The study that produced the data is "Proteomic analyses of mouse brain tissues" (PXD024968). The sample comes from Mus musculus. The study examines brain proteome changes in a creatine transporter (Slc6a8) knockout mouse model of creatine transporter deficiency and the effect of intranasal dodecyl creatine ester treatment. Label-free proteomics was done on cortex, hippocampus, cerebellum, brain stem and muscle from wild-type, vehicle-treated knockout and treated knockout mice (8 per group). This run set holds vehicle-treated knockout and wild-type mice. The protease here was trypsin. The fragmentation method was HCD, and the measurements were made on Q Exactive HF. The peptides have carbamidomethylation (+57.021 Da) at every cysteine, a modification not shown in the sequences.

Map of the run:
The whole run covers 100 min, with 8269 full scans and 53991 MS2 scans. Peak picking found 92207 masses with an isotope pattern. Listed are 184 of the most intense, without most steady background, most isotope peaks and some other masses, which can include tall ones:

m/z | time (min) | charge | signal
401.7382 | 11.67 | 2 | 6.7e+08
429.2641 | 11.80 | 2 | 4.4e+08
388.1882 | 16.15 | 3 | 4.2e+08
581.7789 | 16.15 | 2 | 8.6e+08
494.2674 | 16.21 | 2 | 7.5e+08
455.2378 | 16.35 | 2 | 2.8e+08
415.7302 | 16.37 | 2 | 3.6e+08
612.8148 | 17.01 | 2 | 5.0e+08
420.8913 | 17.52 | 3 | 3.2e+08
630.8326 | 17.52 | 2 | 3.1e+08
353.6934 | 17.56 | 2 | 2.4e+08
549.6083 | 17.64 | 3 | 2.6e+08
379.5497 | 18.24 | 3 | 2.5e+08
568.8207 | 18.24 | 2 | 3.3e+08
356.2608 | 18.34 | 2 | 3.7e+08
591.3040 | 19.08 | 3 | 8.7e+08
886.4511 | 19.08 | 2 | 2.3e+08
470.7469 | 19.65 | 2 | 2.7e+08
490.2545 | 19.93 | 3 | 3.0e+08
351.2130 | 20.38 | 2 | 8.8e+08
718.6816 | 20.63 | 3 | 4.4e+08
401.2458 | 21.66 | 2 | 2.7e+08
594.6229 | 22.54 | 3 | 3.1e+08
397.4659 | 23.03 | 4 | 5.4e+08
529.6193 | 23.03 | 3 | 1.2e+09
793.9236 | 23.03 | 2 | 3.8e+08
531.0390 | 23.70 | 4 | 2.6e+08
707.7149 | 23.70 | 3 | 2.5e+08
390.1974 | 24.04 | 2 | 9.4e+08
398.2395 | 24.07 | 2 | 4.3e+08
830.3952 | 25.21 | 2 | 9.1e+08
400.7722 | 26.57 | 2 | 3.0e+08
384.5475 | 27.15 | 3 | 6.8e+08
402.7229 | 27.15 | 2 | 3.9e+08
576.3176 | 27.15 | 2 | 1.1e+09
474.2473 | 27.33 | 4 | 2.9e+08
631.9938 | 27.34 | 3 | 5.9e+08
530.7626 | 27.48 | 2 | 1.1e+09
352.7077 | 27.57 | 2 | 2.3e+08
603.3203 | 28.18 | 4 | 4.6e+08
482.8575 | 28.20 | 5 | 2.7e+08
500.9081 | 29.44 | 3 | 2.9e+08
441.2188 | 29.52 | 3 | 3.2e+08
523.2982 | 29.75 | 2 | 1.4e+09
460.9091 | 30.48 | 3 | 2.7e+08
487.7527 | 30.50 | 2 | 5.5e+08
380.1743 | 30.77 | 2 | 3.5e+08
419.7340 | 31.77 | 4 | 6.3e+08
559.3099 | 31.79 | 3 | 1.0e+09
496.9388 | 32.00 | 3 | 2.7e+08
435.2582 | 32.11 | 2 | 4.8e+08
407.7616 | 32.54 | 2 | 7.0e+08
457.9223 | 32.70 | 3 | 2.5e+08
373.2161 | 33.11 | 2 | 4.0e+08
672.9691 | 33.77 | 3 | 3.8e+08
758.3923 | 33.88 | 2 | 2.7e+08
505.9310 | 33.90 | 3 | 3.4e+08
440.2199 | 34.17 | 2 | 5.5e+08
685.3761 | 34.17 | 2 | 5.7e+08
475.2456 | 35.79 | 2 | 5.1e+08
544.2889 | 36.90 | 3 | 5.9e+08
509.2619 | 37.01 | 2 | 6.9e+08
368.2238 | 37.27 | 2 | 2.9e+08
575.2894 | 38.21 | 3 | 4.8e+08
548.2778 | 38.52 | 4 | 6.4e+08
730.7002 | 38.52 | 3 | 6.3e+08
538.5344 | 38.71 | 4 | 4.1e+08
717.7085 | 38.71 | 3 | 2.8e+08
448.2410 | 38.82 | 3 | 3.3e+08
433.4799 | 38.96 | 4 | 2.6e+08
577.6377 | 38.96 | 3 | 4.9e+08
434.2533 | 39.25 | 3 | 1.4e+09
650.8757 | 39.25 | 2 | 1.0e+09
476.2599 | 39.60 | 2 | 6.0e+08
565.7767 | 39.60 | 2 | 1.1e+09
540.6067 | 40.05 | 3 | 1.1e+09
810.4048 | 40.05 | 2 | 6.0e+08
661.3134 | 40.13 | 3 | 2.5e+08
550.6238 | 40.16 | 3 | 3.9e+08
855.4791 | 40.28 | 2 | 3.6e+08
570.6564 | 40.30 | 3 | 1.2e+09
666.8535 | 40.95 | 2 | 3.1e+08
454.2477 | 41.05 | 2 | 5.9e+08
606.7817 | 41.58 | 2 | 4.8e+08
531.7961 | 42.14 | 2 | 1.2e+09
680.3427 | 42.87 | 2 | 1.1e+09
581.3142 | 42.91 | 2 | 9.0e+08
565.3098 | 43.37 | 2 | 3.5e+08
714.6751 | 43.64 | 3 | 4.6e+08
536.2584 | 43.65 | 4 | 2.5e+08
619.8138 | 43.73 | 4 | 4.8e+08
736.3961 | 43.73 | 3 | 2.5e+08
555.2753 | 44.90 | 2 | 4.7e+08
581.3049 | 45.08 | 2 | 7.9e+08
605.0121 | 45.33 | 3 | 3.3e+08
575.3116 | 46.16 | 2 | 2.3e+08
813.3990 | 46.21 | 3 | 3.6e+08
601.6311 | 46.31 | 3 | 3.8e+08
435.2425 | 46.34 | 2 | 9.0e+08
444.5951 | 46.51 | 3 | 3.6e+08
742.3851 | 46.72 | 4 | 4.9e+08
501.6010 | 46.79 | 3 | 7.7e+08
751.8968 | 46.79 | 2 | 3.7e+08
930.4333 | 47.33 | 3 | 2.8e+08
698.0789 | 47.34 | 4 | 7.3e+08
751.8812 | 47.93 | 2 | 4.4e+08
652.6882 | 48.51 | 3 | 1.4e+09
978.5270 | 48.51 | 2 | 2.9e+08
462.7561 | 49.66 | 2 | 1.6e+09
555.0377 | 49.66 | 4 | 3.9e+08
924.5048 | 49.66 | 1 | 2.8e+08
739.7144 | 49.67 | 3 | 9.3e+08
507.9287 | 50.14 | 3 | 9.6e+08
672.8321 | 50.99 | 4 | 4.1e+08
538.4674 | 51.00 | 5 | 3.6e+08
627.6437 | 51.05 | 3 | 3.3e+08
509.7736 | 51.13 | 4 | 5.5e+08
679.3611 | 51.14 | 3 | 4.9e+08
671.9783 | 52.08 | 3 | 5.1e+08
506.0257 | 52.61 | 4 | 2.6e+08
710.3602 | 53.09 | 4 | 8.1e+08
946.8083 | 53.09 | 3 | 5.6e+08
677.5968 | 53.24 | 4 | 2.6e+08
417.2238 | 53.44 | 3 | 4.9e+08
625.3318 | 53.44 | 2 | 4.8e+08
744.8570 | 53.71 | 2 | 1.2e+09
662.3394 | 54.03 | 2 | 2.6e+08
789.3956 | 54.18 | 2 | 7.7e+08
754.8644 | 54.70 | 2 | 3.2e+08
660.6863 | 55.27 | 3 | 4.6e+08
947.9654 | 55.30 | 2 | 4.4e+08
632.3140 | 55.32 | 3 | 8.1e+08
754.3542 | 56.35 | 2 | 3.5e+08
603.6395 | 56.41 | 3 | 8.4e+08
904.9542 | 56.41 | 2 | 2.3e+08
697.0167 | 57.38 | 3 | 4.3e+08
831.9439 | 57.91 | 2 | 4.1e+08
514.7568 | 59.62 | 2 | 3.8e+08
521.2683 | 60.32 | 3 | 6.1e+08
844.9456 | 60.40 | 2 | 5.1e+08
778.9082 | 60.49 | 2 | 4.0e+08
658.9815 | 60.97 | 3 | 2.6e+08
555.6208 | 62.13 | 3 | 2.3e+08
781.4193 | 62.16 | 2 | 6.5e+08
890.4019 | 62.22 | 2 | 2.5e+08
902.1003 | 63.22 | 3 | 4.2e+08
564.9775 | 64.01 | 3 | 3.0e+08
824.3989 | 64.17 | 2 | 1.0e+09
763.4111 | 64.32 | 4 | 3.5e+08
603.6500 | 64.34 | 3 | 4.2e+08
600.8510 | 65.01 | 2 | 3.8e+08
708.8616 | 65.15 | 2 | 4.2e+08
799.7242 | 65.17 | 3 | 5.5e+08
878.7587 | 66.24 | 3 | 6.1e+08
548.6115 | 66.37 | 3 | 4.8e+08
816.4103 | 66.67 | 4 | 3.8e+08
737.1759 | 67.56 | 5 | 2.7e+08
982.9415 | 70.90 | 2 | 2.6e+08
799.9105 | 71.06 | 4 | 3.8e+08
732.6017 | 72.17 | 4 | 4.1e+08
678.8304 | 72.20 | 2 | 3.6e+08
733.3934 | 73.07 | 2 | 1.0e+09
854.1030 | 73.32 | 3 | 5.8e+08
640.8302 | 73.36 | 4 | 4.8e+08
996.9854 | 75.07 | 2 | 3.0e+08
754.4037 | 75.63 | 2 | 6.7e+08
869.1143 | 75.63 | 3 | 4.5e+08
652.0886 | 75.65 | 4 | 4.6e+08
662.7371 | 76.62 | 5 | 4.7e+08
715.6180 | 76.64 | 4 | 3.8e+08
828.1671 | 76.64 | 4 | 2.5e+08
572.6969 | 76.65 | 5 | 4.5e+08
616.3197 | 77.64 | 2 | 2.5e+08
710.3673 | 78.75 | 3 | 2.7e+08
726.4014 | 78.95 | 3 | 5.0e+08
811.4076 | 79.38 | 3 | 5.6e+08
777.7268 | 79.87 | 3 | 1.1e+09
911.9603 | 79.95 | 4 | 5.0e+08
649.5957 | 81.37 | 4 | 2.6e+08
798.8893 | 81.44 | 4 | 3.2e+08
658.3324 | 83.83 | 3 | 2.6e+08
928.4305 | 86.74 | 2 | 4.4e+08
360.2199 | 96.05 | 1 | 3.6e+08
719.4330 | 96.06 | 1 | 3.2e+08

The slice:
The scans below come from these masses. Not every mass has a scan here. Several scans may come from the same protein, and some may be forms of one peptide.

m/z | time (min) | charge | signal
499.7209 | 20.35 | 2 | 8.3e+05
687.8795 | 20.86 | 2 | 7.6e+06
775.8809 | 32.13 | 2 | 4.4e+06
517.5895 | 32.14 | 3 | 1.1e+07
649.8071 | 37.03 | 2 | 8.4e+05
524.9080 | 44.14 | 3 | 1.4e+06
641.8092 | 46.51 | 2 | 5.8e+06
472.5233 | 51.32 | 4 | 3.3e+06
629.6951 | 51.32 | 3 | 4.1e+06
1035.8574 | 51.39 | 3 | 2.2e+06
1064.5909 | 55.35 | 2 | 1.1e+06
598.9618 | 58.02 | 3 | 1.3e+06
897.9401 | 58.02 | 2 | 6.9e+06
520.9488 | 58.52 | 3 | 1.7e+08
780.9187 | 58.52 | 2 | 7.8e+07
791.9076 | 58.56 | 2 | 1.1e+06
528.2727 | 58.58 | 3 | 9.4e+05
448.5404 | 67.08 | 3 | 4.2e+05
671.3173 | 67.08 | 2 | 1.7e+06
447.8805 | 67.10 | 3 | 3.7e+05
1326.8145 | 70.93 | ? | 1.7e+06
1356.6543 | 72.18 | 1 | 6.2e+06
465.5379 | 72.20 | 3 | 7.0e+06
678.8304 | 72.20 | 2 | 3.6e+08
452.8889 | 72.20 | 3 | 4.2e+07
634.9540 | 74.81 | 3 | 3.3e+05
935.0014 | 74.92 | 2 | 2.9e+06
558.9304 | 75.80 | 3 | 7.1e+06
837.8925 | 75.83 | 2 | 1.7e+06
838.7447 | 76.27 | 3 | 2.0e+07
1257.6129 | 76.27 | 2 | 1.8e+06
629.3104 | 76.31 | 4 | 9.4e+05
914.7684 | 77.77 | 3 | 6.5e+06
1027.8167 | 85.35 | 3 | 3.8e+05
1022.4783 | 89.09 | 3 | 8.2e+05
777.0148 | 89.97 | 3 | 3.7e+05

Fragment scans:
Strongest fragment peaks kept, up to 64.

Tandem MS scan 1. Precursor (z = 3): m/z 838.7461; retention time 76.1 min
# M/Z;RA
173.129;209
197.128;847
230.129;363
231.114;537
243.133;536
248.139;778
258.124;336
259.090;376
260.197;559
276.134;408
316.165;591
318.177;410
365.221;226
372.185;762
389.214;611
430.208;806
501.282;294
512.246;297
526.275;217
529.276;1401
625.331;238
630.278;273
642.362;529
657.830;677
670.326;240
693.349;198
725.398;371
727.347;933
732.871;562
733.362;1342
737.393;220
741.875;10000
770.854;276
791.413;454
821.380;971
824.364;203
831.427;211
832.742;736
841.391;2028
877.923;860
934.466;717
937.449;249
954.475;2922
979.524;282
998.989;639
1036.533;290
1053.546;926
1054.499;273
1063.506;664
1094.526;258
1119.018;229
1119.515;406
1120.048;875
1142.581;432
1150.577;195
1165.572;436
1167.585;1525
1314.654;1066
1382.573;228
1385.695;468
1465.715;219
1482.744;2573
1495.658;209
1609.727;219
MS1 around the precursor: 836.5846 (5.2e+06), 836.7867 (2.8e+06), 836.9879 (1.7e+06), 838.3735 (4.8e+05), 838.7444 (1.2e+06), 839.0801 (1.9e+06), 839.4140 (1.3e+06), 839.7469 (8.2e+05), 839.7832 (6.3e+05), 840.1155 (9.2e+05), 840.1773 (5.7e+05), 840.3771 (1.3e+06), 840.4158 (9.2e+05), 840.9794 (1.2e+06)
Top hit: QFLEELLTTQCDRFSQEEIK
How sure: 99%
Fragment annotation: a2 248.139, b2-H2O 258.124, y2 260.197, b2 276.134, b3-NH3 372.185, b3 389.214, b5-NH3 630.278, y6 733.362, y12^2 770.854, y13^2 821.380, parent-H2O^3 832.742, y14^2 877.923, y15^2 934.466, b16^2 998.989, y8 1036.533, b17-H2O^2 1054.499, b17^2 1063.506, b18-H2O^2 1119.018, b18-NH3^2 1119.515, y18^2 1120.048

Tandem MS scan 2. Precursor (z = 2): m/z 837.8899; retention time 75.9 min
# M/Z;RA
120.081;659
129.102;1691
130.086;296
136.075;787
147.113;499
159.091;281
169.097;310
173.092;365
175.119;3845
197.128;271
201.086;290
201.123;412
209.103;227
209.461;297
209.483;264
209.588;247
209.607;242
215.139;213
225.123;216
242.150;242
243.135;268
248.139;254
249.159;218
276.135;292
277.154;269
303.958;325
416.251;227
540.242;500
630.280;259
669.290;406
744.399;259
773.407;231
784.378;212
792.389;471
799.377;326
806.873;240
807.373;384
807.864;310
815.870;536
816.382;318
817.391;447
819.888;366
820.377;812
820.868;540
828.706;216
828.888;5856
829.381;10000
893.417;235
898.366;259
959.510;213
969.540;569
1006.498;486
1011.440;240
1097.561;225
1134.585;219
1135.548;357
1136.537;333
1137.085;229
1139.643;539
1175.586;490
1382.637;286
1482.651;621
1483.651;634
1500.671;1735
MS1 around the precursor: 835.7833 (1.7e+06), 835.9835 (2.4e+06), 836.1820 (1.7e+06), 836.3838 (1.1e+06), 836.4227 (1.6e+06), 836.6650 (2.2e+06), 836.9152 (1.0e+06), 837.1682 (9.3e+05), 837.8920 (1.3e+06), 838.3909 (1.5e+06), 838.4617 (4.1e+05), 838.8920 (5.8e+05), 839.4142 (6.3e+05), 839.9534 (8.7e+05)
Top hit: QFLEELLTTQCDR + a sodium ion in place of a proton (+21.982 Da) (site open)
How sure: 90%
Fragment annotation: immonium F 120.081, y1 175.119, int. LT-H2O 197.128, int. LT 215.139, int. EL-H2O 225.123, int. EL 243.135, a2 248.139, b2 276.135, b4 540.242, b5 669.290, parent-H2O^2 828.888, parent-NH3^2 829.381, y7 893.417, y8 1006.498, b9 1097.561, y9 1135.548, y11-NH3 1382.637, b12-H2O 1482.651, b12-NH3 1483.651, b12 1500.671

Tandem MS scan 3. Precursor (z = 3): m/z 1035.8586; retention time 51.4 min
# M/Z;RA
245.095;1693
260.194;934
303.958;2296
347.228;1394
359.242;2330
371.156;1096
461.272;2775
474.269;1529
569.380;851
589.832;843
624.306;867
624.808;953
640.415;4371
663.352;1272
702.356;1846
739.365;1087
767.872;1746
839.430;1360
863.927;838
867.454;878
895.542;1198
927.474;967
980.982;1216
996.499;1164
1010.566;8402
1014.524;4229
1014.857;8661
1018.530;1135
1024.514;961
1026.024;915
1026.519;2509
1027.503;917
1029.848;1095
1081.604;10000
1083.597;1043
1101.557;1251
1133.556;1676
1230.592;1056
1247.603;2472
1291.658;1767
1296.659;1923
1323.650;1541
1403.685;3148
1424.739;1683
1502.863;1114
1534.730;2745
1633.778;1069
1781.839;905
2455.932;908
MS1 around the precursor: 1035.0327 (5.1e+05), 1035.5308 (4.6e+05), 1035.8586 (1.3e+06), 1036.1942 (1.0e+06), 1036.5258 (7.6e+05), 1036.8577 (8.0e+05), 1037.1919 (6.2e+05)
Top hit: RVIISAPSADAPM[+15.9949]FVMGVNHEKYDNSLK
How sure: 99%
Fragment annotation: int. PM[+15.9949] 245.095, y2 260.194, y3 347.228, int. PSAD 371.156, y4 461.272, b5 569.380, b12^2 589.832, y10^2 624.306, y10^2 13C 624.808, b6 640.415, b13^2 663.352, y12^2 702.356, y6 739.365, y13^2 767.872, y7 867.454, b9 895.542, y8 996.499, b10 1010.566, parent-CH4SO^3 1014.524, parent-CH4SO^3 13C 1014.857, parent-H2O^3 1029.848, b11 1081.604, y9 1133.556, y10-NH3 1230.592, y10 1247.603, y12 1403.685, y13 1534.730, y14 1633.778
Likely co-fragmented peptide: NTQGMLKDTQLHLDDALR [z=2] - y3 359.242, y4 474.269, y11 1296.659, b16 1781.839

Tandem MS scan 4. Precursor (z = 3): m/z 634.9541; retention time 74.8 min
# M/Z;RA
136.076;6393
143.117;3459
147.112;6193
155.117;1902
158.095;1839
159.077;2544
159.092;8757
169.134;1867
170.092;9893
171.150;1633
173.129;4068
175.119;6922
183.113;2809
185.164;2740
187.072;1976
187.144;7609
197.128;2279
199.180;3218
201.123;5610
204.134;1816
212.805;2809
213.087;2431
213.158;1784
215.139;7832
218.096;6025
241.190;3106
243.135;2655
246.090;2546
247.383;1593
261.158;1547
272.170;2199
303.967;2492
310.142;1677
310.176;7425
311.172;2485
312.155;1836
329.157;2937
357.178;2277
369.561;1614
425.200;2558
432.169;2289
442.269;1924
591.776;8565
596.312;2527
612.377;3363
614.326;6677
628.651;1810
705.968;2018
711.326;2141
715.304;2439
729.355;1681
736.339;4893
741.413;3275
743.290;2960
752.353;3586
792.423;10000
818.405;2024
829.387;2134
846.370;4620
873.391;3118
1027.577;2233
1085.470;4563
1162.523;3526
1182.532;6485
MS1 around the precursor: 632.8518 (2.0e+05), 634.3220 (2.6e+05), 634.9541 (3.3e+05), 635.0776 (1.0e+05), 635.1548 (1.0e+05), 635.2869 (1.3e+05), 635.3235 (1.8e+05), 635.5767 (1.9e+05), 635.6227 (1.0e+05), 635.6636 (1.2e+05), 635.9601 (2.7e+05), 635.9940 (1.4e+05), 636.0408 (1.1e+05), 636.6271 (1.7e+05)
Top hit: NMWAAFPPDVGGNVDYK with a sodium ion in place of a proton (+21.982 Da); the site is not settled
How sure: 90%
Fragment annotation: immonium Y 136.076, y1 147.112, immonium W 159.092, a2 218.096, b2 246.090, y2 310.176, int. WAA 329.157, y3 425.200, b3 432.169, y11^2 591.776, y14^2 736.339, y7 752.353, y15^2 829.387, y10 1085.470, y11 1182.532

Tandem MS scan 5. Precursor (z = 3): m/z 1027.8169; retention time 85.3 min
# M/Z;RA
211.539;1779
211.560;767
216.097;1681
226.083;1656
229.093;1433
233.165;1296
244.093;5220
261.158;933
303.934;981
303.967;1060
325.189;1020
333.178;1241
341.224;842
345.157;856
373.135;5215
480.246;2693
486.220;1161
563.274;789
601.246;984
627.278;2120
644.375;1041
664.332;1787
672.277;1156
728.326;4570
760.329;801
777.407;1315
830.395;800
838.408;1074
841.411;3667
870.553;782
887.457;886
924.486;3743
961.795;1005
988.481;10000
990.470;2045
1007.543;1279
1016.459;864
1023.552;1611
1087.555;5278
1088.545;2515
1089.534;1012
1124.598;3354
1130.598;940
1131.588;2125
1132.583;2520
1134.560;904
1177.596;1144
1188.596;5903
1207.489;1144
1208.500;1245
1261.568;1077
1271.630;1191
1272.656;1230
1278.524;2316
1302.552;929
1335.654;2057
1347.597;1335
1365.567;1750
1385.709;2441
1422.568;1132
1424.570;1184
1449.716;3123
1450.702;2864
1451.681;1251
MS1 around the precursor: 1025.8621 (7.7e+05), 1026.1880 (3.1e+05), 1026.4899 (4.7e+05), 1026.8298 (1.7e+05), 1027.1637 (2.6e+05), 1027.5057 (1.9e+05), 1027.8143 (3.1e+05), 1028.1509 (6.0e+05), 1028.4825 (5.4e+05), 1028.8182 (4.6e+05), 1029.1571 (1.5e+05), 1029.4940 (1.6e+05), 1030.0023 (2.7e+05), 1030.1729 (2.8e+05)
Top hit: NEELDAM[+15.9949]MKEASGPINFTVFLTM[+15.9949]FGEK
How sure: 50%
Next best: NEELDAMM[+15.9949]KEASGPINFTVFLTM[+15.9949]FGEK (confidence 50%)
The fragments leave the site open.
Fragment annotation, taking the likeliest candidate: a2 216.097, b2-H2O 226.083, int. FL-CO 233.165, b2 244.093, int. FL 261.158, int. PIN 325.189, y3 333.178, b3 373.135, y4 480.246, b4 486.220, b5 601.246, y5 627.278, y6-CH4SO 664.332, b6 672.277, y6 728.326, b14^2 760.329, y7 841.411, y8-CH4SO 924.486, y8 988.481, y9-CH4SO 1023.552, y9 1087.555, y10-CH4SO 1124.598, y10 1188.596, b10 1207.489, b10 13C 1208.500, b11 1278.524, y11 1335.654, b12 1365.567, y12-CH4SO 1385.709, b13 1422.568, y12 1449.716

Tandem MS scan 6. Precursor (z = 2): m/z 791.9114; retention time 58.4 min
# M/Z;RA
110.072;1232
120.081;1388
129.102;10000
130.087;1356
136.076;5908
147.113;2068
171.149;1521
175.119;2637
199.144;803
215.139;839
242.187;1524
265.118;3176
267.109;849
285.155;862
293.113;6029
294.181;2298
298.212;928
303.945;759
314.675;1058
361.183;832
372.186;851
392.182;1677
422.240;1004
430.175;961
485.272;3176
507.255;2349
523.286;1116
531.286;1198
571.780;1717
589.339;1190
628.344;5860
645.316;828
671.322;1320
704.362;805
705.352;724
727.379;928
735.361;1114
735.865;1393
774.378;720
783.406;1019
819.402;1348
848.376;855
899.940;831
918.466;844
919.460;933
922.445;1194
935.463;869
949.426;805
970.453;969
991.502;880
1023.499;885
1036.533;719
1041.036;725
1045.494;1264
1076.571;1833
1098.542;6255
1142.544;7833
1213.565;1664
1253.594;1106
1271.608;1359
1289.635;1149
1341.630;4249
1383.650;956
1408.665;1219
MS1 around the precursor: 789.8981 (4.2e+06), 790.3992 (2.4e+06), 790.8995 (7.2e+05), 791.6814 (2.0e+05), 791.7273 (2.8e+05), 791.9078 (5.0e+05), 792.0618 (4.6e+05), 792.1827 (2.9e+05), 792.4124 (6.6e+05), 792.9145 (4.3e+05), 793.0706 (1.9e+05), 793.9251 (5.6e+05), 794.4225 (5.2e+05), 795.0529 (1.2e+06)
Top hit: LKGADPEDVITGAFK with a sodium ion in place of a proton (+21.982 Da); the site is not settled
How sure: 90%
Fragment annotation: immonium F 120.081, y1-H2O 129.102, y1-NH3 130.087, y1 147.113, b2 242.187, y2 294.181, int. KGAD 372.186, y4 422.240, b5 485.272, y5 523.286, b13^2 645.316, y13^2 671.322, y14^2 735.361, y14^2 13C 735.865, b8 848.376, y10 1098.542, y11 1213.565, b13 1289.635, y13 1341.630

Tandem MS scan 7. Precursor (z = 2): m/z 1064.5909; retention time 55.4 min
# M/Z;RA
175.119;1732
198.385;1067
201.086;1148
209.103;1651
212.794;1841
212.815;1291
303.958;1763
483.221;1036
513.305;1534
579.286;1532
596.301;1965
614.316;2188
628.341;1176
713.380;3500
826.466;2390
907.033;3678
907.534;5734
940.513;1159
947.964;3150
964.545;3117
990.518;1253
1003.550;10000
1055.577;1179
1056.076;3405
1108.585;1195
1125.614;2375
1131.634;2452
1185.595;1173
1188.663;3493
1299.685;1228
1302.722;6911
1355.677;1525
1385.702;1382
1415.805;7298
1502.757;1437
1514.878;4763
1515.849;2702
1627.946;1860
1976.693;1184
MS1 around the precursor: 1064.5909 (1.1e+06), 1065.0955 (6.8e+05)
Top hit: AEN[+0.9840]GKLVINGKPITIFQER
How sure: 99%
Fragment annotation: y1 175.119, b2 201.086, b5-H2O 483.221, y4 579.286, b6-H2O 596.301, b6 614.316, b7 713.380, b8 826.466, y16^2 907.033, y16^2 13C 907.534, b9 940.513, y17^2 964.545, y8 1003.550, parent-H2O^2 1055.577, parent-NH3^2 1056.076, b11-NH3 1108.585, b11 1125.614, y9 1131.634, y10 1188.663, y11 1302.722, y12 1415.805, y13 1514.878, y14 1627.946

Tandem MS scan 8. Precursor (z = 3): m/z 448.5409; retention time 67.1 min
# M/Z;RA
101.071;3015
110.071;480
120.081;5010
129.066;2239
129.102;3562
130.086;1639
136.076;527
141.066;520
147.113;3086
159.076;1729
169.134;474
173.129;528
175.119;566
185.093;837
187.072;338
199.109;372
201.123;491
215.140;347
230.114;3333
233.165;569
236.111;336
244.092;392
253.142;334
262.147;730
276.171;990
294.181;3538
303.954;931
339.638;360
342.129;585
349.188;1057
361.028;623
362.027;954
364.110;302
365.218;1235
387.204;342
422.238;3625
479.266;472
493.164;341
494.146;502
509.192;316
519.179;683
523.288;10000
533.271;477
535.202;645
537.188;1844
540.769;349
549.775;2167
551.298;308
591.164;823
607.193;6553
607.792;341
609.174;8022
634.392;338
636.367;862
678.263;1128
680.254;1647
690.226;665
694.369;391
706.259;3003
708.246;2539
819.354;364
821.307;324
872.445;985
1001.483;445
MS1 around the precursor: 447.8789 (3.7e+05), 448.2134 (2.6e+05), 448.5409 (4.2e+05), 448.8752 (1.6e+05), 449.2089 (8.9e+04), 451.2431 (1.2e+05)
Against scan 6, the neutral mass is about 239.21 Da lighter. The peaks in common include that scan's y1, y2, y4 and y5. Shifted by that mass: scan 6's b8 to 609.174 (b6 here).
Top hit: GADPEDVITGAFK + an aluminium ion in place of three protons (+23.958 Da) (site open)
How sure: 90%
Fragment annotation: a2 101.071, immonium F 120.081, b2 129.066, y1-H2O 129.102, y1-NH3 130.086, int. TG-H2O 141.066, y1 147.113, int. TG 159.076, int. AD 187.072, int. IT 215.140, int. TGA 230.114, b3 244.092, y5-H2O^2 253.142, y5^2 262.147, y2-H2O 276.171, y2 294.181, y3 365.218, y4 422.238, b5 494.146, y5 523.288, b6-H2O 591.164, b6 609.174, y6 636.367, b7-H2O 690.226, b7 708.246

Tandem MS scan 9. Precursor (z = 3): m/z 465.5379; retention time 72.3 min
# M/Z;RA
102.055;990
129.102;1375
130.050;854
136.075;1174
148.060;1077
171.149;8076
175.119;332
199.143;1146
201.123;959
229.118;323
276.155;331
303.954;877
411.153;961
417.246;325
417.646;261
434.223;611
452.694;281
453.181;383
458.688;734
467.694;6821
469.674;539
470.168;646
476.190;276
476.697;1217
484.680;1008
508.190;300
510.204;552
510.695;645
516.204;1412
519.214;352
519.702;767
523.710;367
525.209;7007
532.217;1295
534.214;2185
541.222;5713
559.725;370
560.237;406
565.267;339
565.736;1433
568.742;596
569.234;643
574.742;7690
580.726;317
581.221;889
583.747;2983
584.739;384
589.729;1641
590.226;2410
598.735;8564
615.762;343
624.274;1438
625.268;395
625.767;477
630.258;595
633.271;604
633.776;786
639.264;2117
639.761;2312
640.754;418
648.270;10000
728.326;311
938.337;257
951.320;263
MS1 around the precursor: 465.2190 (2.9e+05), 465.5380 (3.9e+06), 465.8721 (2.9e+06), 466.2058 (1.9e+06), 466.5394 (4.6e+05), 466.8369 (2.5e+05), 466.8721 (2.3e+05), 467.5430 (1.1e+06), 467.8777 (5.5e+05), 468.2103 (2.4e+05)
Top hit: no confident match

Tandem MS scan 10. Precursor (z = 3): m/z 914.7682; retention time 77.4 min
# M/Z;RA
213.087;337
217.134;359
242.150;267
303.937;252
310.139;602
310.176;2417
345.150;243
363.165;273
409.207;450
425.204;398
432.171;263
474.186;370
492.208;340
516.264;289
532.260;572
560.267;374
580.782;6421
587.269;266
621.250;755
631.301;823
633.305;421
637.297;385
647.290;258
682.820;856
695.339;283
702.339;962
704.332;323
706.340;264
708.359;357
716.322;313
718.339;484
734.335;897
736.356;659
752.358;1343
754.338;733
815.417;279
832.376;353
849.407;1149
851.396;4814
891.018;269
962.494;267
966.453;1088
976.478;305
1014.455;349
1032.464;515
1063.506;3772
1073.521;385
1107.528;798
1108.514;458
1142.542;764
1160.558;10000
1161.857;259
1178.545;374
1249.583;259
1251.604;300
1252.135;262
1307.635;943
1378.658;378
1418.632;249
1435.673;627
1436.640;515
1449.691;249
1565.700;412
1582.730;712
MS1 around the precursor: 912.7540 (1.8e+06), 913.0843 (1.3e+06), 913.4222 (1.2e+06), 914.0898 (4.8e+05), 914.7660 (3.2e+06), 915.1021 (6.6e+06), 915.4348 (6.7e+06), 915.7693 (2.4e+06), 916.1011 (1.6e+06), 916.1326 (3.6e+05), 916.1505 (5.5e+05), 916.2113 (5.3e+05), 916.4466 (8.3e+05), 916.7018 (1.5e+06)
Compared with scan 4, this peptide measures about 839.44 Da heavier. The peaks in common include that scan's y2, y3 and y7.
Top hit: FSQEEIKNMWAAFPPDVGGNVDYK
How sure: 99%
Fragment annotation: int. PD 213.087, int. PPD 310.139, y2 310.176, b3-H2O 345.150, b3 363.165, int. PPDV 409.207, y3 425.204, int. NMW 432.171, int. SQEE 474.186, b4 492.208, y10^2 532.260, int. KNMW 560.267, y11^2 580.782, b5 621.250, b10^2 647.290, b11^2 682.820, y6 695.339, a6 706.340, b6-H2O 716.322, b12^2 718.339, b6 734.335, y7 752.358, y9 966.453, b8 976.478, y10 1063.506, b9 1107.528, y11-H2O 1142.542, y11 1160.558, y12 1307.635, y13 1378.658, b12-NH3 1418.632, b12 1435.673, y14 1449.691, b13-NH3 1565.700, b13 1582.730

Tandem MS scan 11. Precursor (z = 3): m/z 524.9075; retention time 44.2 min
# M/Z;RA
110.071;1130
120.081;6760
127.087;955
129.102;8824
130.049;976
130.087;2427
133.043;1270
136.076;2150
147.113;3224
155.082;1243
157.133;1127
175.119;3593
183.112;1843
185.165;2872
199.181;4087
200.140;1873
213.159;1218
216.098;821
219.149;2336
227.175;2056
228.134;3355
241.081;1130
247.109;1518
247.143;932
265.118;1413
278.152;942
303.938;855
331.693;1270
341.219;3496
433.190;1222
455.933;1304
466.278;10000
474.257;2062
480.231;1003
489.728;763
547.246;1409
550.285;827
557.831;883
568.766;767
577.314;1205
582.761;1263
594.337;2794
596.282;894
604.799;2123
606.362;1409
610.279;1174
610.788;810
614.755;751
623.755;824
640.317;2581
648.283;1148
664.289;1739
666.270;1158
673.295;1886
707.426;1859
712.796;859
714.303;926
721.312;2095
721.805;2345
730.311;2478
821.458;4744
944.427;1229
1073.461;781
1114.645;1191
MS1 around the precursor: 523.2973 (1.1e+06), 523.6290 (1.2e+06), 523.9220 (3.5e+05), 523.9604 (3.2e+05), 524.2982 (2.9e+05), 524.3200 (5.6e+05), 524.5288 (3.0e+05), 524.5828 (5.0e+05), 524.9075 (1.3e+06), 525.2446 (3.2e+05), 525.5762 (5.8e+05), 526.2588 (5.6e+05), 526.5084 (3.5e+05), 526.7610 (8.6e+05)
Top hit: LNVKNEELDAMMK and a calcium ion in place of two protons (+37.947 Da), position not fixed by the fragments
How sure: 90%
Fragment annotation: y1-H2O 129.102, y1-NH3 130.087, y1 147.113, a2 200.140, b4-H2O^2 219.149, b2 228.134, y2 278.152, b7^2 433.190, y4 480.231, b8^2 489.728, b9^2 547.246, b10^2 582.761, y10-H2O^2 614.755, y10^2 623.755, b11^2 648.283, y11-H2O^2 664.289, y11^2 673.295, y12-H2O^2 721.312, y12-NH3^2 721.805, y12^2 730.311

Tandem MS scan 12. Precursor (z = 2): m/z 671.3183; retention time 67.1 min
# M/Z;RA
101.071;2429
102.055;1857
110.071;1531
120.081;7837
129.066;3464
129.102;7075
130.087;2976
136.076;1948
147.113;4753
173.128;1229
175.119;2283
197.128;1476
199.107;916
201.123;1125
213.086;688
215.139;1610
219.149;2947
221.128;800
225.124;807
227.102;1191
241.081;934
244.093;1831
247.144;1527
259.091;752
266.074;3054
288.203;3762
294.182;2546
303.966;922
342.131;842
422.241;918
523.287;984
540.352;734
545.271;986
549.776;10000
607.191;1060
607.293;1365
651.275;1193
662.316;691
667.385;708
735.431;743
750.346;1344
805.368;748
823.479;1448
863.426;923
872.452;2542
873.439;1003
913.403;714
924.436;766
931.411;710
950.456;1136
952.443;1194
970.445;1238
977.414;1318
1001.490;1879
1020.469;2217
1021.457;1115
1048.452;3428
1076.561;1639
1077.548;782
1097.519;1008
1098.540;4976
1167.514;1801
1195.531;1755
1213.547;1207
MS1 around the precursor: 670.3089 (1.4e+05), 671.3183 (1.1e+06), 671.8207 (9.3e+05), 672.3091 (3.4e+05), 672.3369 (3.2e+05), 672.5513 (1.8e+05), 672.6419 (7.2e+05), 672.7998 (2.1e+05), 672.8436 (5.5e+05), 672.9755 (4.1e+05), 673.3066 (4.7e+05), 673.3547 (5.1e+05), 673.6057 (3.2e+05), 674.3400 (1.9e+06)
Compared with scan 6, the neutral mass is about 241.19 Da lighter. The peaks in common include that scan's y1, y2, y4, y5 and y10. Moved by the same mass: scan 6's b5 to 244.093 (b3 here), b8 to 607.191 (b6 here), b13 to 1048.452 (b11 here).
Top hit: GADPEDVITGAFK, carrying a sodium ion in place of a proton (+21.982 Da) at an undetermined site
How sure: 90%
Fragment annotation: a2 101.071, immonium E 102.055, immonium F 120.081, b2 129.066, y1-H2O 129.102, y1-NH3 130.087, y1 147.113, int. IT-H2O 197.128, int. PE-CO 199.107, int. DP 213.086, int. IT 215.139, int. PE 227.102, b3 244.093, y2 294.182, int. DPE 342.131, y4 422.241, y5 523.287, y10^2 549.776, b6 607.191, y11^2 607.293, parent-H2O^2 662.316, y7 735.431, y8 872.452, b10 977.414, y9 1001.490, b11 1048.452, y10 1098.540, b12 1195.531

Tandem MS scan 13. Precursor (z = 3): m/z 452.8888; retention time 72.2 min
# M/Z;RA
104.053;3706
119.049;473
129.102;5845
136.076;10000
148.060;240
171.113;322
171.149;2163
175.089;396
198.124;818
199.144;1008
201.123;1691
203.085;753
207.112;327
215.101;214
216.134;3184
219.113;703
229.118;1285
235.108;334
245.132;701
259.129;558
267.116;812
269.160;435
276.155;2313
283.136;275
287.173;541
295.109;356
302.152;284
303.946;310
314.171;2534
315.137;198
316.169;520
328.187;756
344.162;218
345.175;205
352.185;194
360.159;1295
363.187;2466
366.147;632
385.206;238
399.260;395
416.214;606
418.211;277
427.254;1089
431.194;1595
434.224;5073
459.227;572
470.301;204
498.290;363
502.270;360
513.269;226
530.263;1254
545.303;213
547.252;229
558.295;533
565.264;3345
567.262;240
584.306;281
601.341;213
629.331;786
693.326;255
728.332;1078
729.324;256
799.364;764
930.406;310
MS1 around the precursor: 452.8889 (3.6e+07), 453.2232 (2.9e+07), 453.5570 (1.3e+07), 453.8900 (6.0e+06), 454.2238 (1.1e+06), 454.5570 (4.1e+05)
Top hit: VVDLMAYMASKE
How sure: 99%
Fragment annotation: immonium M 104.053, immonium Y 136.076, y1 148.060, a2 171.149, int. MA-CO 175.089, int. SK-H2O 198.124, b2 199.144, int. DL-CO 201.123, int. MA 203.085, int. AY-CO 207.112, int. VD 215.101, int. SK 216.134, int. DL 229.118, int. AY 235.108, int. LM 245.132, y2-NH3 259.129, int. YM-CO 267.116, int. ASK-H2O 269.160, y2 276.155, y5^2 283.136, int. ASK 287.173, int. YM 295.109, b3 314.171, int. LMA 316.169, int. VDL 328.187, y3-H2O 345.175, int. DLM 360.159, y3 363.187, int. MAY 366.147, a4 399.260, y4-H2O 416.214, int. MASK 418.211, b4 427.254, int. DLMA 431.194, y4 434.224, int. VDLM 459.227, y5-H2O 547.252, b5 558.295, y5 565.264, a6 601.341, b6 629.331, y6 728.332, y7 799.364, y8 930.406

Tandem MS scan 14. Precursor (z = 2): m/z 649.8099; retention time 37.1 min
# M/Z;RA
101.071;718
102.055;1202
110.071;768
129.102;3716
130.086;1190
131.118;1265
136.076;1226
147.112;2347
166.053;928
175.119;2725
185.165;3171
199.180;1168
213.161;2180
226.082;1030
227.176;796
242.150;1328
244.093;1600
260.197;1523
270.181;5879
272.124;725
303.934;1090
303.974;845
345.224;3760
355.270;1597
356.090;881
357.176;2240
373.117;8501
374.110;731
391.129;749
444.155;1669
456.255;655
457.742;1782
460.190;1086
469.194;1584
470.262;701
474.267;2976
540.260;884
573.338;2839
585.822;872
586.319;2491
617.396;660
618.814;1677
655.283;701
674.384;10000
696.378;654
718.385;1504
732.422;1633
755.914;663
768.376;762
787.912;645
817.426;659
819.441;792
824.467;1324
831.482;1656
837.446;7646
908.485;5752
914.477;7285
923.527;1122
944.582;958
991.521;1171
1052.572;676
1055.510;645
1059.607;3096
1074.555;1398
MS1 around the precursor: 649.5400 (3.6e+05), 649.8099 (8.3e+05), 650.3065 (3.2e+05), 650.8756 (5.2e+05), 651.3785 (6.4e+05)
Top hit: ENM[+15.9949]AYTVEGIR
How sure: 90%
Fragment annotation: a1 102.055, immonium Y 136.076, y1 175.119, b2-H2O 226.082, b2 244.093, y3 345.224, b3-H2O 373.117, b3 391.129, b4-H2O 444.155, y4-H2O 456.255, y4 474.267, y5 573.338, y6 674.384, y7-H2O 819.441, y7 837.446, y8 908.485, y9-CH4SO 991.521, y9 1055.510

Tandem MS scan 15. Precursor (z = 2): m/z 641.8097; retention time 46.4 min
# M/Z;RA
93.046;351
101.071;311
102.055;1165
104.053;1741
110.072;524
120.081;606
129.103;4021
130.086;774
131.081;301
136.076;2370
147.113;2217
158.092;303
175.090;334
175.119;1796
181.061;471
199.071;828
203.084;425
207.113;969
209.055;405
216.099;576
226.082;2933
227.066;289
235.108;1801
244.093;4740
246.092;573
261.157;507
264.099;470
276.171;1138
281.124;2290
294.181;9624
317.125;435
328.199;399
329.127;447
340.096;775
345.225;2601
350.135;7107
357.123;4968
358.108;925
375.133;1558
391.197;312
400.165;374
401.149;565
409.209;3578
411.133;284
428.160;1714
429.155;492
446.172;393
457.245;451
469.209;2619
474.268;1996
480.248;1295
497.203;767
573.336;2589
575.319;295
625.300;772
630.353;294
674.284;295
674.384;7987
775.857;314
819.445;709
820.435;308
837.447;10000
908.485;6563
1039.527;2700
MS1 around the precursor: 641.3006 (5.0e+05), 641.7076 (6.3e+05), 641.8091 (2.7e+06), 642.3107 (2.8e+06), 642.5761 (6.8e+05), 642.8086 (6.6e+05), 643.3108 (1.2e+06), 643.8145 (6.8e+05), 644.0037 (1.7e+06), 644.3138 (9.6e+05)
Against scan 14, this peptide measures about 16.00 Da lighter. Recurring here: that scan's b2, y1, y3, y4, y5, y6, y7 and y8. Moved by the same mass: scan 14's b3 to 375.133, y9 to 1039.527.
Top hit: ENMAYTVEGIR
How sure: 99%
Fragment annotation: a1 102.055, immonium M 104.053, immonium Y 136.076, y1-NH3 158.092, int. MA-CO 175.090, y1 175.119, int. MA 203.084, int. AY-CO 207.113, a2 216.099, b2-H2O 226.082, b2-NH3 227.066, int. AY 235.108, b2 244.093, int. NM 246.092, int. NMA 317.125, y3-NH3 328.199, y3 345.225, b3-H2O 357.123, b3-NH3 358.108, b3 375.133, b4-H2O 428.160, b4 446.172, y4-NH3 457.245, y4 474.268, y5 573.336, y6 674.384, y7-H2O 819.445, y7 837.447, y8 908.485, y9 1039.527

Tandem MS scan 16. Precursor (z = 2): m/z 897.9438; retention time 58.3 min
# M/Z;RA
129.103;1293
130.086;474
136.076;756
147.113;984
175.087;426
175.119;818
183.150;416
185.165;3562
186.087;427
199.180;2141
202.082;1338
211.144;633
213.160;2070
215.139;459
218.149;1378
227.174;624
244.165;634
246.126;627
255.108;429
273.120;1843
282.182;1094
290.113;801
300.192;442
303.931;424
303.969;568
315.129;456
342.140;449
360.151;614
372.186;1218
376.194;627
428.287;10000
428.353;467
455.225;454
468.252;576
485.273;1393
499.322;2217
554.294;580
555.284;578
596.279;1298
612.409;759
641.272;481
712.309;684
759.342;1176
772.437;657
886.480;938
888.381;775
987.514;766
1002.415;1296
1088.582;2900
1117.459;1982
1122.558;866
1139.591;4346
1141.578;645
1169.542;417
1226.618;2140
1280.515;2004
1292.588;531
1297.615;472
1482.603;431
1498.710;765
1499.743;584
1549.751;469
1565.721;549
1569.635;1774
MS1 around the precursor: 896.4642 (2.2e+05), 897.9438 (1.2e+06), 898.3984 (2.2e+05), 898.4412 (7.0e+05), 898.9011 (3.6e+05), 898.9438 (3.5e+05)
Top hit: VVSTASCTTNCLAPLAK at M+2
How sure: 85%
Fragment annotation: y1-H2O 129.103, y1-NH3 130.086, y1 147.113, y2 218.149, int. LAP 282.182, y4 428.287, y5 499.322, y6 612.409, y7 772.437, y8 886.480, y10 1088.582

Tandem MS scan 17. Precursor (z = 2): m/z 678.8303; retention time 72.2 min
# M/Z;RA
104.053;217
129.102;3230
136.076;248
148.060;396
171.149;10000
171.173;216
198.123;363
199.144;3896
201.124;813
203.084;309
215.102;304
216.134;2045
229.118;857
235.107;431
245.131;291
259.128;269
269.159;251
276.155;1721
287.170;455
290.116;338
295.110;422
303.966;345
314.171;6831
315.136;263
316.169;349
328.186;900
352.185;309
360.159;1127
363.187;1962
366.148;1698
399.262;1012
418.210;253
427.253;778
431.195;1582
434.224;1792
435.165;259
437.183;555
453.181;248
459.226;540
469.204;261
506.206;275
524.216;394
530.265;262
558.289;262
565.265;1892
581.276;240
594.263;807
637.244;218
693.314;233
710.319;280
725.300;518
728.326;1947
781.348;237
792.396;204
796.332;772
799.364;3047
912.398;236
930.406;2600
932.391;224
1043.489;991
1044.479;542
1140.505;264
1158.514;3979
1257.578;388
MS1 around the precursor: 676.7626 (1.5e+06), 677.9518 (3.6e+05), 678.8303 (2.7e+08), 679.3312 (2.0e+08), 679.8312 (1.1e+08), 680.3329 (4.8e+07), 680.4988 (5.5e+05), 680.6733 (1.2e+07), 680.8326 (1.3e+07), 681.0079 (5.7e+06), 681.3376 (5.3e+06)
Same neutral mass as scan 13, at another charge and at about the same time. The peaks in common include that scan's y1, y2, y3, y4, y5, y6, y7 and y8.
Top hit: VVDLMAYMASKE
How sure: 99%
Fragment annotation: immonium M 104.053, immonium Y 136.076, y1 148.060, a2 171.149, int. SK-H2O 198.123, b2 199.144, int. DL-CO 201.124, int. MA 203.084, int. VD 215.102, int. SK 216.134, int. DL 229.118, int. AY 235.107, int. LM 245.131, y2-NH3 259.128, int. ASK-H2O 269.159, y2 276.155, int. ASK 287.170, int. MAS 290.116, int. YM 295.110, b3 314.171, int. LMA 316.169, int. VDL 328.186, int. DLM 360.159, y3 363.187, int. MAY 366.148, a4 399.262, int. MASK 418.210, b4 427.253, int. DLMA 431.195, y4 434.224, int. AYMA 437.183, int. YMAS 453.181, int. VDLM 459.226, b5 558.289, y5 565.265, y6-H2O 710.319, y6 728.326, y7-H2O 781.348, b7 792.396, y7 799.364, y8-H2O 912.398, y8 930.406, y9 1043.489, y10-H2O 1140.505, y10 1158.514, y11 1257.578

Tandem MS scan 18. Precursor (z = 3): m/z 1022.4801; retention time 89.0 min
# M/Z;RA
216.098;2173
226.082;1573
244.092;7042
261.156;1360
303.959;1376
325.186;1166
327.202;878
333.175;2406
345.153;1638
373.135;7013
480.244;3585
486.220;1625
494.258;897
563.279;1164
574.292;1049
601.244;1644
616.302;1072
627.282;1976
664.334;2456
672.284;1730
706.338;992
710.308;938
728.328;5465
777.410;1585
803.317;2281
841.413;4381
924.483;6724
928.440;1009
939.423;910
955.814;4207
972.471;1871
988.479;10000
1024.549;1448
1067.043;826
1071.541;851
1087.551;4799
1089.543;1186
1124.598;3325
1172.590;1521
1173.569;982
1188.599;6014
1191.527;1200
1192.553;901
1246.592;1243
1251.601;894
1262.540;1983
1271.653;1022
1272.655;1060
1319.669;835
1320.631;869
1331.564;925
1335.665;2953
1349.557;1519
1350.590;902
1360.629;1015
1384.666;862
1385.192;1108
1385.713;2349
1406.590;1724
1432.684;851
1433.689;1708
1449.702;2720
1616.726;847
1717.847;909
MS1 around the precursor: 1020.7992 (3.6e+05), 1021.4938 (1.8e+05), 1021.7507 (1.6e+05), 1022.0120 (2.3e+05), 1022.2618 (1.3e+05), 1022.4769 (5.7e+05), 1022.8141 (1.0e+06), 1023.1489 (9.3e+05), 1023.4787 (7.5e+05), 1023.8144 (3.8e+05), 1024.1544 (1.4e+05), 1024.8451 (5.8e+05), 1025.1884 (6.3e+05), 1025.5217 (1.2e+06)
Top hit: NEELDAMMKEASGPINFTVFLTM[+15.9949]FGEK
How sure: 99%
Fragment annotation: a2 216.098, b2-H2O 226.082, b2 244.092, int. PIN 325.186, y3 333.175, b3 373.135, y4 480.244, b4 486.220, y5-CH4SO 563.279, b5 601.244, y5 627.282, y6-CH4SO 664.334, b6 672.284, y6-H2O 710.308, y6 728.328, y7-CH4SO 777.410, b7 803.317, y7 841.413, y8-CH4SO 924.483, b17^2 939.423, y8 988.479, y9 1087.551, y10-CH4SO 1124.598, y10 1188.599, b11 1262.540, b12-H2O 1331.564, y11 1335.665, b12 1349.557, y12-CH4SO 1385.713, b13 1406.590, y12-NH3 1432.684, y12 1449.702, b15 1616.726

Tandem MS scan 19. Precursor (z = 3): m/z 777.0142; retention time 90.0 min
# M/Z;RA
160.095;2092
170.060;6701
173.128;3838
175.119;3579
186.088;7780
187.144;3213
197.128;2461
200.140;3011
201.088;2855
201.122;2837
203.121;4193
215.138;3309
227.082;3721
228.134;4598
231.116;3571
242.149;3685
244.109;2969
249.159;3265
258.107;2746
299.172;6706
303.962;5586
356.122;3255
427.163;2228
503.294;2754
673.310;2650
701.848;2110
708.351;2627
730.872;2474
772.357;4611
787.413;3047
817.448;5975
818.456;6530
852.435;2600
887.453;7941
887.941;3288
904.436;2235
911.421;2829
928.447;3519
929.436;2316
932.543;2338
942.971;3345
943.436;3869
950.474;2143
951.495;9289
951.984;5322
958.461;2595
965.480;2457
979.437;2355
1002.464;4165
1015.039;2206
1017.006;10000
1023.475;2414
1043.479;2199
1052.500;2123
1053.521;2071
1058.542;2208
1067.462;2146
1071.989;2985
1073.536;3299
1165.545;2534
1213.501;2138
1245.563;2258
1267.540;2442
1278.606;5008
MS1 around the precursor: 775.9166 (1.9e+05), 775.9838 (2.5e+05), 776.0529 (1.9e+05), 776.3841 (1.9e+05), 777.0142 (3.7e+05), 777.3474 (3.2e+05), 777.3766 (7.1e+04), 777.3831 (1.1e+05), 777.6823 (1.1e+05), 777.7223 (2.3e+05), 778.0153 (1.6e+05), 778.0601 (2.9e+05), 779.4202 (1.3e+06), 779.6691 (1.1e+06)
Top hit: WGEAGAEYVVESTGVFTTM[+15.9949]EK with a sodium ion in place of a proton (+21.982 Da) (unlocalised)
How sure: 40%
Fragment annotation: b2 244.109, y6 772.357, y8-NH3 911.421, y8 928.447, y17^2 943.436, y19^2 1043.479, y20^2 1071.989, b11 1213.501, y11 1267.540

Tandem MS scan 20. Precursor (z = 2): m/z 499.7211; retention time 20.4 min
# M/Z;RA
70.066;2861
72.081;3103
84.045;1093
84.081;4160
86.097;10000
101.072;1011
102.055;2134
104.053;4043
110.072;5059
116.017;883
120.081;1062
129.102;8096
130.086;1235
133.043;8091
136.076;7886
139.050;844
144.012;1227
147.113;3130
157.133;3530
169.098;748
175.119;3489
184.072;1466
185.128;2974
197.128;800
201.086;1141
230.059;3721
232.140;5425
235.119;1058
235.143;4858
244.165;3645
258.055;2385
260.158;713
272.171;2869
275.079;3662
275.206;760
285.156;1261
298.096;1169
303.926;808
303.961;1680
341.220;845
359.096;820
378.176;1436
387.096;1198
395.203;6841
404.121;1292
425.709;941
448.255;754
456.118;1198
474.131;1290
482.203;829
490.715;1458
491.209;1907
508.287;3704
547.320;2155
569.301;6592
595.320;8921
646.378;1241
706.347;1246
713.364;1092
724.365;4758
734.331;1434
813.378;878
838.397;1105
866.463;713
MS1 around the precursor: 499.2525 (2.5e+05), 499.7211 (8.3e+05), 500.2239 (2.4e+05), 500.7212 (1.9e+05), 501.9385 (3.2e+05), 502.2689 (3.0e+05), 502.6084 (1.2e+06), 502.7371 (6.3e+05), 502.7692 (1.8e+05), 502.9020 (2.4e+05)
Top hit: CNESLYGR
How sure: 99%
Fragment annotation: immonium E-H2O 84.045, immonium L/I 86.097, immonium E 102.055, a1 133.043, immonium Y 136.076, y1 175.119, y2 232.140, b2-NH3 258.055, b2 275.079, y3-NH3 378.176, b3-NH3 387.096, y3 395.203, b3 404.121, b4-NH3 474.131, parent-H2O^2 490.715, parent-NH3^2 491.209, y4 508.287, y5 595.320, y6-H2O 706.347, y6 724.365, y7 838.397

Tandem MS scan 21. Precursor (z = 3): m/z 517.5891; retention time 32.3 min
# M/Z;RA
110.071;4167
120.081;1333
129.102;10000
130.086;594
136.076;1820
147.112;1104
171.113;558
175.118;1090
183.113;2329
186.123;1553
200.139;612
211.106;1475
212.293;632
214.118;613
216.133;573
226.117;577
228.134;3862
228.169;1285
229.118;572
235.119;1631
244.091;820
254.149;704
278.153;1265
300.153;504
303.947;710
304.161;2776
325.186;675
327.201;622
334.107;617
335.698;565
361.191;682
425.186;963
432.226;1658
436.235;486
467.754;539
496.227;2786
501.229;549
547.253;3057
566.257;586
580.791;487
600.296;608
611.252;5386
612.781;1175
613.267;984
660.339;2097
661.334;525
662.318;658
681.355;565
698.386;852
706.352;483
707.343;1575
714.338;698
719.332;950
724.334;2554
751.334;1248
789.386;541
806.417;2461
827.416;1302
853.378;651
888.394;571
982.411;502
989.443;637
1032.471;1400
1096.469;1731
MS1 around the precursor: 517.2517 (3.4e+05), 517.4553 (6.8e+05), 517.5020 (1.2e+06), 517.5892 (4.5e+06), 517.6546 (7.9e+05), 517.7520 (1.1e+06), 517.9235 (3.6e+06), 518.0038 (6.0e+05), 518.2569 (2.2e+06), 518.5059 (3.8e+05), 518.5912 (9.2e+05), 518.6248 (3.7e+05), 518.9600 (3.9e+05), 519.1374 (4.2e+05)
Relative to scan 11, this peptide measures about 21.96 Da lighter. Recurring here: scan 11's b2, y1 and y2. Moved by the same mass, divided by the ion's charge: scan 11's y10^2 to 612.781, y11^2 to 662.318, y12^2 to 719.332.
Top hit: LNVKNEELDAM[+15.9949]MK
How sure: 95%
Next best: LNVKNEELDAMM[+15.9949]K (confidence 5%)
The fragments leave the site open.
Fragment annotation, taking the likeliest candidate: y1-H2O 129.102, y1-NH3 130.086, y1 147.112, a2 200.139, b2-NH3 211.106, b2 228.134, y2 278.153, int. LDA 300.153, b3 327.201, int. DAM[+15.9949] 334.107, y3-CH4SO 361.191, y3 425.186, y4-CH4SO 432.226, y4 496.227, int. KNEE 501.229, y5-CH4SO 547.253, y5 611.252, y10^2 612.781, y6-CH4SO 660.339, y11^2 662.318, b6-NH3 681.355, b6 698.386, y12^2 719.332, y6 724.334, b7 827.416, y7 853.378, y8 982.411, y9 1096.469

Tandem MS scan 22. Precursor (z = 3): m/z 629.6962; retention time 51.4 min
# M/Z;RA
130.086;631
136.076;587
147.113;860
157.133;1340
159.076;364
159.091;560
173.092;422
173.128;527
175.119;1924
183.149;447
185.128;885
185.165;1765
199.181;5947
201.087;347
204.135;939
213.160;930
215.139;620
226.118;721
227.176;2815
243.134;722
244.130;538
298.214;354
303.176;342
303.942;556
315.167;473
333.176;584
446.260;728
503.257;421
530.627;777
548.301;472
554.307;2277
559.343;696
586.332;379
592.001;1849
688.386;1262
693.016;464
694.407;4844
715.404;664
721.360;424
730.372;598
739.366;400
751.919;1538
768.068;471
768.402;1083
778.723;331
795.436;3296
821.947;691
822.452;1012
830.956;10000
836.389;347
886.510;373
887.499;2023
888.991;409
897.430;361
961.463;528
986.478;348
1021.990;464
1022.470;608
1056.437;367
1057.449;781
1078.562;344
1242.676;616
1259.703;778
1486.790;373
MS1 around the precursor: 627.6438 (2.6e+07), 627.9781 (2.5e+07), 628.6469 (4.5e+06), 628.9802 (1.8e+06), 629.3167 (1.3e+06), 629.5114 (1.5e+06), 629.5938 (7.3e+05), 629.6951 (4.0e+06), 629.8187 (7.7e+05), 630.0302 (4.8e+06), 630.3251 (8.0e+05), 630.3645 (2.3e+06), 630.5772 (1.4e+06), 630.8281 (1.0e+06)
Top hit: ILASDKPYILAEELRR
How sure: 99%
Fragment annotation: immonium Y 136.076, int. LA-CO 157.133, int. AS 159.076, int. AE-CO 173.092, y1 175.119, int. LA 185.128, a2 199.181, int. AE 201.087, int. EL-CO 215.139, b2 227.176, int. EL 243.134, int. DK 244.130, b3 298.214, y13^3 530.627, y14^3 554.307, y15^3 592.001, y11^2 694.407, y12^2 751.919, y13^2 795.436, y14-H2O^2 821.947, y14-H2O^2 13C 822.452, y14^2 830.956, y7 886.510, y15^2 887.499, y10-NH3 1242.676, y10 1259.703

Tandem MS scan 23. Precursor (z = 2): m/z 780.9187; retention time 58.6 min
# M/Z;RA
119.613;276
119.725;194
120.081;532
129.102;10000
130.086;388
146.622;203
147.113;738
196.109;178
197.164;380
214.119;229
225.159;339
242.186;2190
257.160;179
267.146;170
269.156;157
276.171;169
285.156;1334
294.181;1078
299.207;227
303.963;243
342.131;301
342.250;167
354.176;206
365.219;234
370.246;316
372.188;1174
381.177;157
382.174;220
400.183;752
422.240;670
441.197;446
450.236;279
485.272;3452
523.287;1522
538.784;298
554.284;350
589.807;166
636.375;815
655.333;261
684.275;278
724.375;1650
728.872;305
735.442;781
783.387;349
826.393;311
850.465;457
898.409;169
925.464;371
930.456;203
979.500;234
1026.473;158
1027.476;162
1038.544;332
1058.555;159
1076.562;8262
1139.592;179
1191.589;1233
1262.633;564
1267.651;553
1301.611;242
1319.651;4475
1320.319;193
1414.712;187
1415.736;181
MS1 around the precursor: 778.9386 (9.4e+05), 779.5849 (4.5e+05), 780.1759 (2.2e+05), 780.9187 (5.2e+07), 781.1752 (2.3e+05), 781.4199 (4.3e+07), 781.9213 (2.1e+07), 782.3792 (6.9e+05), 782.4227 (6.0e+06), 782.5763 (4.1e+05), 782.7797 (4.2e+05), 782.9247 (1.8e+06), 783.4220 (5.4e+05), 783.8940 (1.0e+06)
Against scan 6, the neutral mass is about 21.99 Da lighter. Shared peaks include that scan's b2, b5, y1, y2, y4 and y5. Moved by the same mass: that scan's b8 to 826.393, b13 to 1267.651, y10 to 1076.562, y11 to 1191.589, y13 to 1319.651.
Top hit: LKGADPEDVITGAFK
How sure: 99%
Fragment annotation: immonium F 120.081, y1-H2O 129.102, y1-NH3 130.086, y1 147.113, b2-NH3 225.159, b2 242.186, int. KGA 257.160, y2-H2O 276.171, y2 294.181, b3 299.207, int. DPE 342.131, a4 342.250, y3 365.219, b4 370.246, int. KGAD 372.188, y4 422.240, int. PEDV 441.197, b5 485.272, y5 523.287, y10^2 538.784, int. PEDVI 554.284, b12-H2O^2 589.807, y6 636.375, int. PEDVIT 655.333, y14^2 724.375, y7 735.442, b8 826.393, y8 850.465, b9 925.464, y9 979.500, b10 1038.544, y10-H2O 1058.555, y10 1076.562, b11 1139.592, y11 1191.589, y12 1262.633, b13 1267.651, y13 1319.651, b14 1414.712

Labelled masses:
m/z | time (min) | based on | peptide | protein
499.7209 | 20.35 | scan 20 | CNESLYGR | Fhl3
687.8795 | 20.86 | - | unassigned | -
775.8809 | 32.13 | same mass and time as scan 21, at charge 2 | LNVKNEELDAM[+15.9949]MK (site uncertain) | Myl11
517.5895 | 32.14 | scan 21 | LNVKNEELDAM[+15.9949]MK (site uncertain) | Myl11
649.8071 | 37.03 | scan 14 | ENM[+15.9949]AYTVEGIR | Uqcrc2
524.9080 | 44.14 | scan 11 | LNVKNEELDAMMK, carrying a calcium ion in place of two protons (+37.947 Da) at an undetermined site | Myl11
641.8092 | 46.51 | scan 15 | ENMAYTVEGIR | Uqcrc2
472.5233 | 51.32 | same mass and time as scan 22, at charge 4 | ILASDKPYILAEELRR | Actn2
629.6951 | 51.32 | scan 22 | ILASDKPYILAEELRR | Actn2
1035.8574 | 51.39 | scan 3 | RVIISAPSADAPM[+15.9949]FVMGVNHEKYDNSLK | Gapdh
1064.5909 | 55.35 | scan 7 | AEN[+0.9840]GKLVINGKPITIFQER | Gapdh
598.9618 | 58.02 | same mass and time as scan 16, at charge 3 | VVSTASCTTNCLAPLAK at M+2 | a variant or close relative of Gapdh
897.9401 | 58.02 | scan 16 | VVSTASCTTNCLAPLAK at M+2 | a variant or close relative of Gapdh
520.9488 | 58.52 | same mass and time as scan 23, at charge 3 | LKGADPEDVITGAFK | Myl11
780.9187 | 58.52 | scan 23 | LKGADPEDVITGAFK | Myl11
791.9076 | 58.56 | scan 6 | LKGADPEDVITGAFK + a sodium ion in place of a proton (+21.982 Da) (site open) | Myl11
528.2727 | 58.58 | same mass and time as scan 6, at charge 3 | LKGADPEDVITGAFK plus a sodium ion in place of a proton (+21.982 Da), site not determined | Myl11
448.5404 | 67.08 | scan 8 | GADPEDVITGAFK with an aluminium ion in place of three protons (+23.958 Da) (unlocalised) | Myl11
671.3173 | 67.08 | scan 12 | GADPEDVITGAFK plus a sodium ion in place of a proton (+21.982 Da), site not determined | Myl11
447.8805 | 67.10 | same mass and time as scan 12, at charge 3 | GADPEDVITGAFK + a sodium ion in place of a proton (+21.982 Da) (site open) | Myl11
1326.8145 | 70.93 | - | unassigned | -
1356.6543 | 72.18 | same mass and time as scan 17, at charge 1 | VVDLMAYMASKE | Gapdh
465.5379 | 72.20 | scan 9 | unassigned | -
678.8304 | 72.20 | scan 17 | VVDLMAYMASKE | Gapdh
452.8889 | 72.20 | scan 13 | VVDLMAYMASKE | Gapdh
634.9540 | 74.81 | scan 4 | NMWAAFPPDVGGNVDYK with a sodium ion in place of a proton (+21.982 Da) (unlocalised) | Myl11
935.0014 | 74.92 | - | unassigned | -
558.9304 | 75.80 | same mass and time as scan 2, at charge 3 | QFLEELLTTQCDR and a sodium ion in place of a proton (+21.982 Da), position not fixed by the fragments | Myl11
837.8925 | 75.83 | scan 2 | QFLEELLTTQCDR with a sodium ion in place of a proton (+21.982 Da) (unlocalised) | Myl11
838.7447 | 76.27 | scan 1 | QFLEELLTTQCDRFSQEEIK | Myl11
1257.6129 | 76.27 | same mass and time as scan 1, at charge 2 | QFLEELLTTQCDRFSQEEIK | Myl11
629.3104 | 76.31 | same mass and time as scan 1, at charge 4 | QFLEELLTTQCDRFSQEEIK | Myl11
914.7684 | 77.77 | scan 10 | FSQEEIKNMWAAFPPDVGGNVDYK | Myl11
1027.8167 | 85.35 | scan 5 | NEELDAM[+15.9949]MKEASGPINFTVFLTM[+15.9949]FGEK (site uncertain) | Myl11
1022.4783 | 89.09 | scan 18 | NEELDAMMKEASGPINFTVFLTM[+15.9949]FGEK | Myl11
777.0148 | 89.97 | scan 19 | WGEAGAEYVVESTGVFTTM[+15.9949]EK plus a sodium ion in place of a proton (+21.982 Da), site not determined (only a guess) | Gapdh, if the peptide is right

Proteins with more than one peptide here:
- Scans 1, 2, 4, 5, 6, 8, 10, 11, 12, 18, 21 and 23: 8 peptides of Myosin regulatory light chain 11 (Myl11, P97457). These scans cover residues 60-105 and 118-154 of its 169 residues.
- Scans 3, 7, 13, 16 and 17: 4 peptides of Glyceraldehyde-3-phosphate dehydrogenase (Gapdh, P16858) or of its close relatives. Scan 19 may belong here too.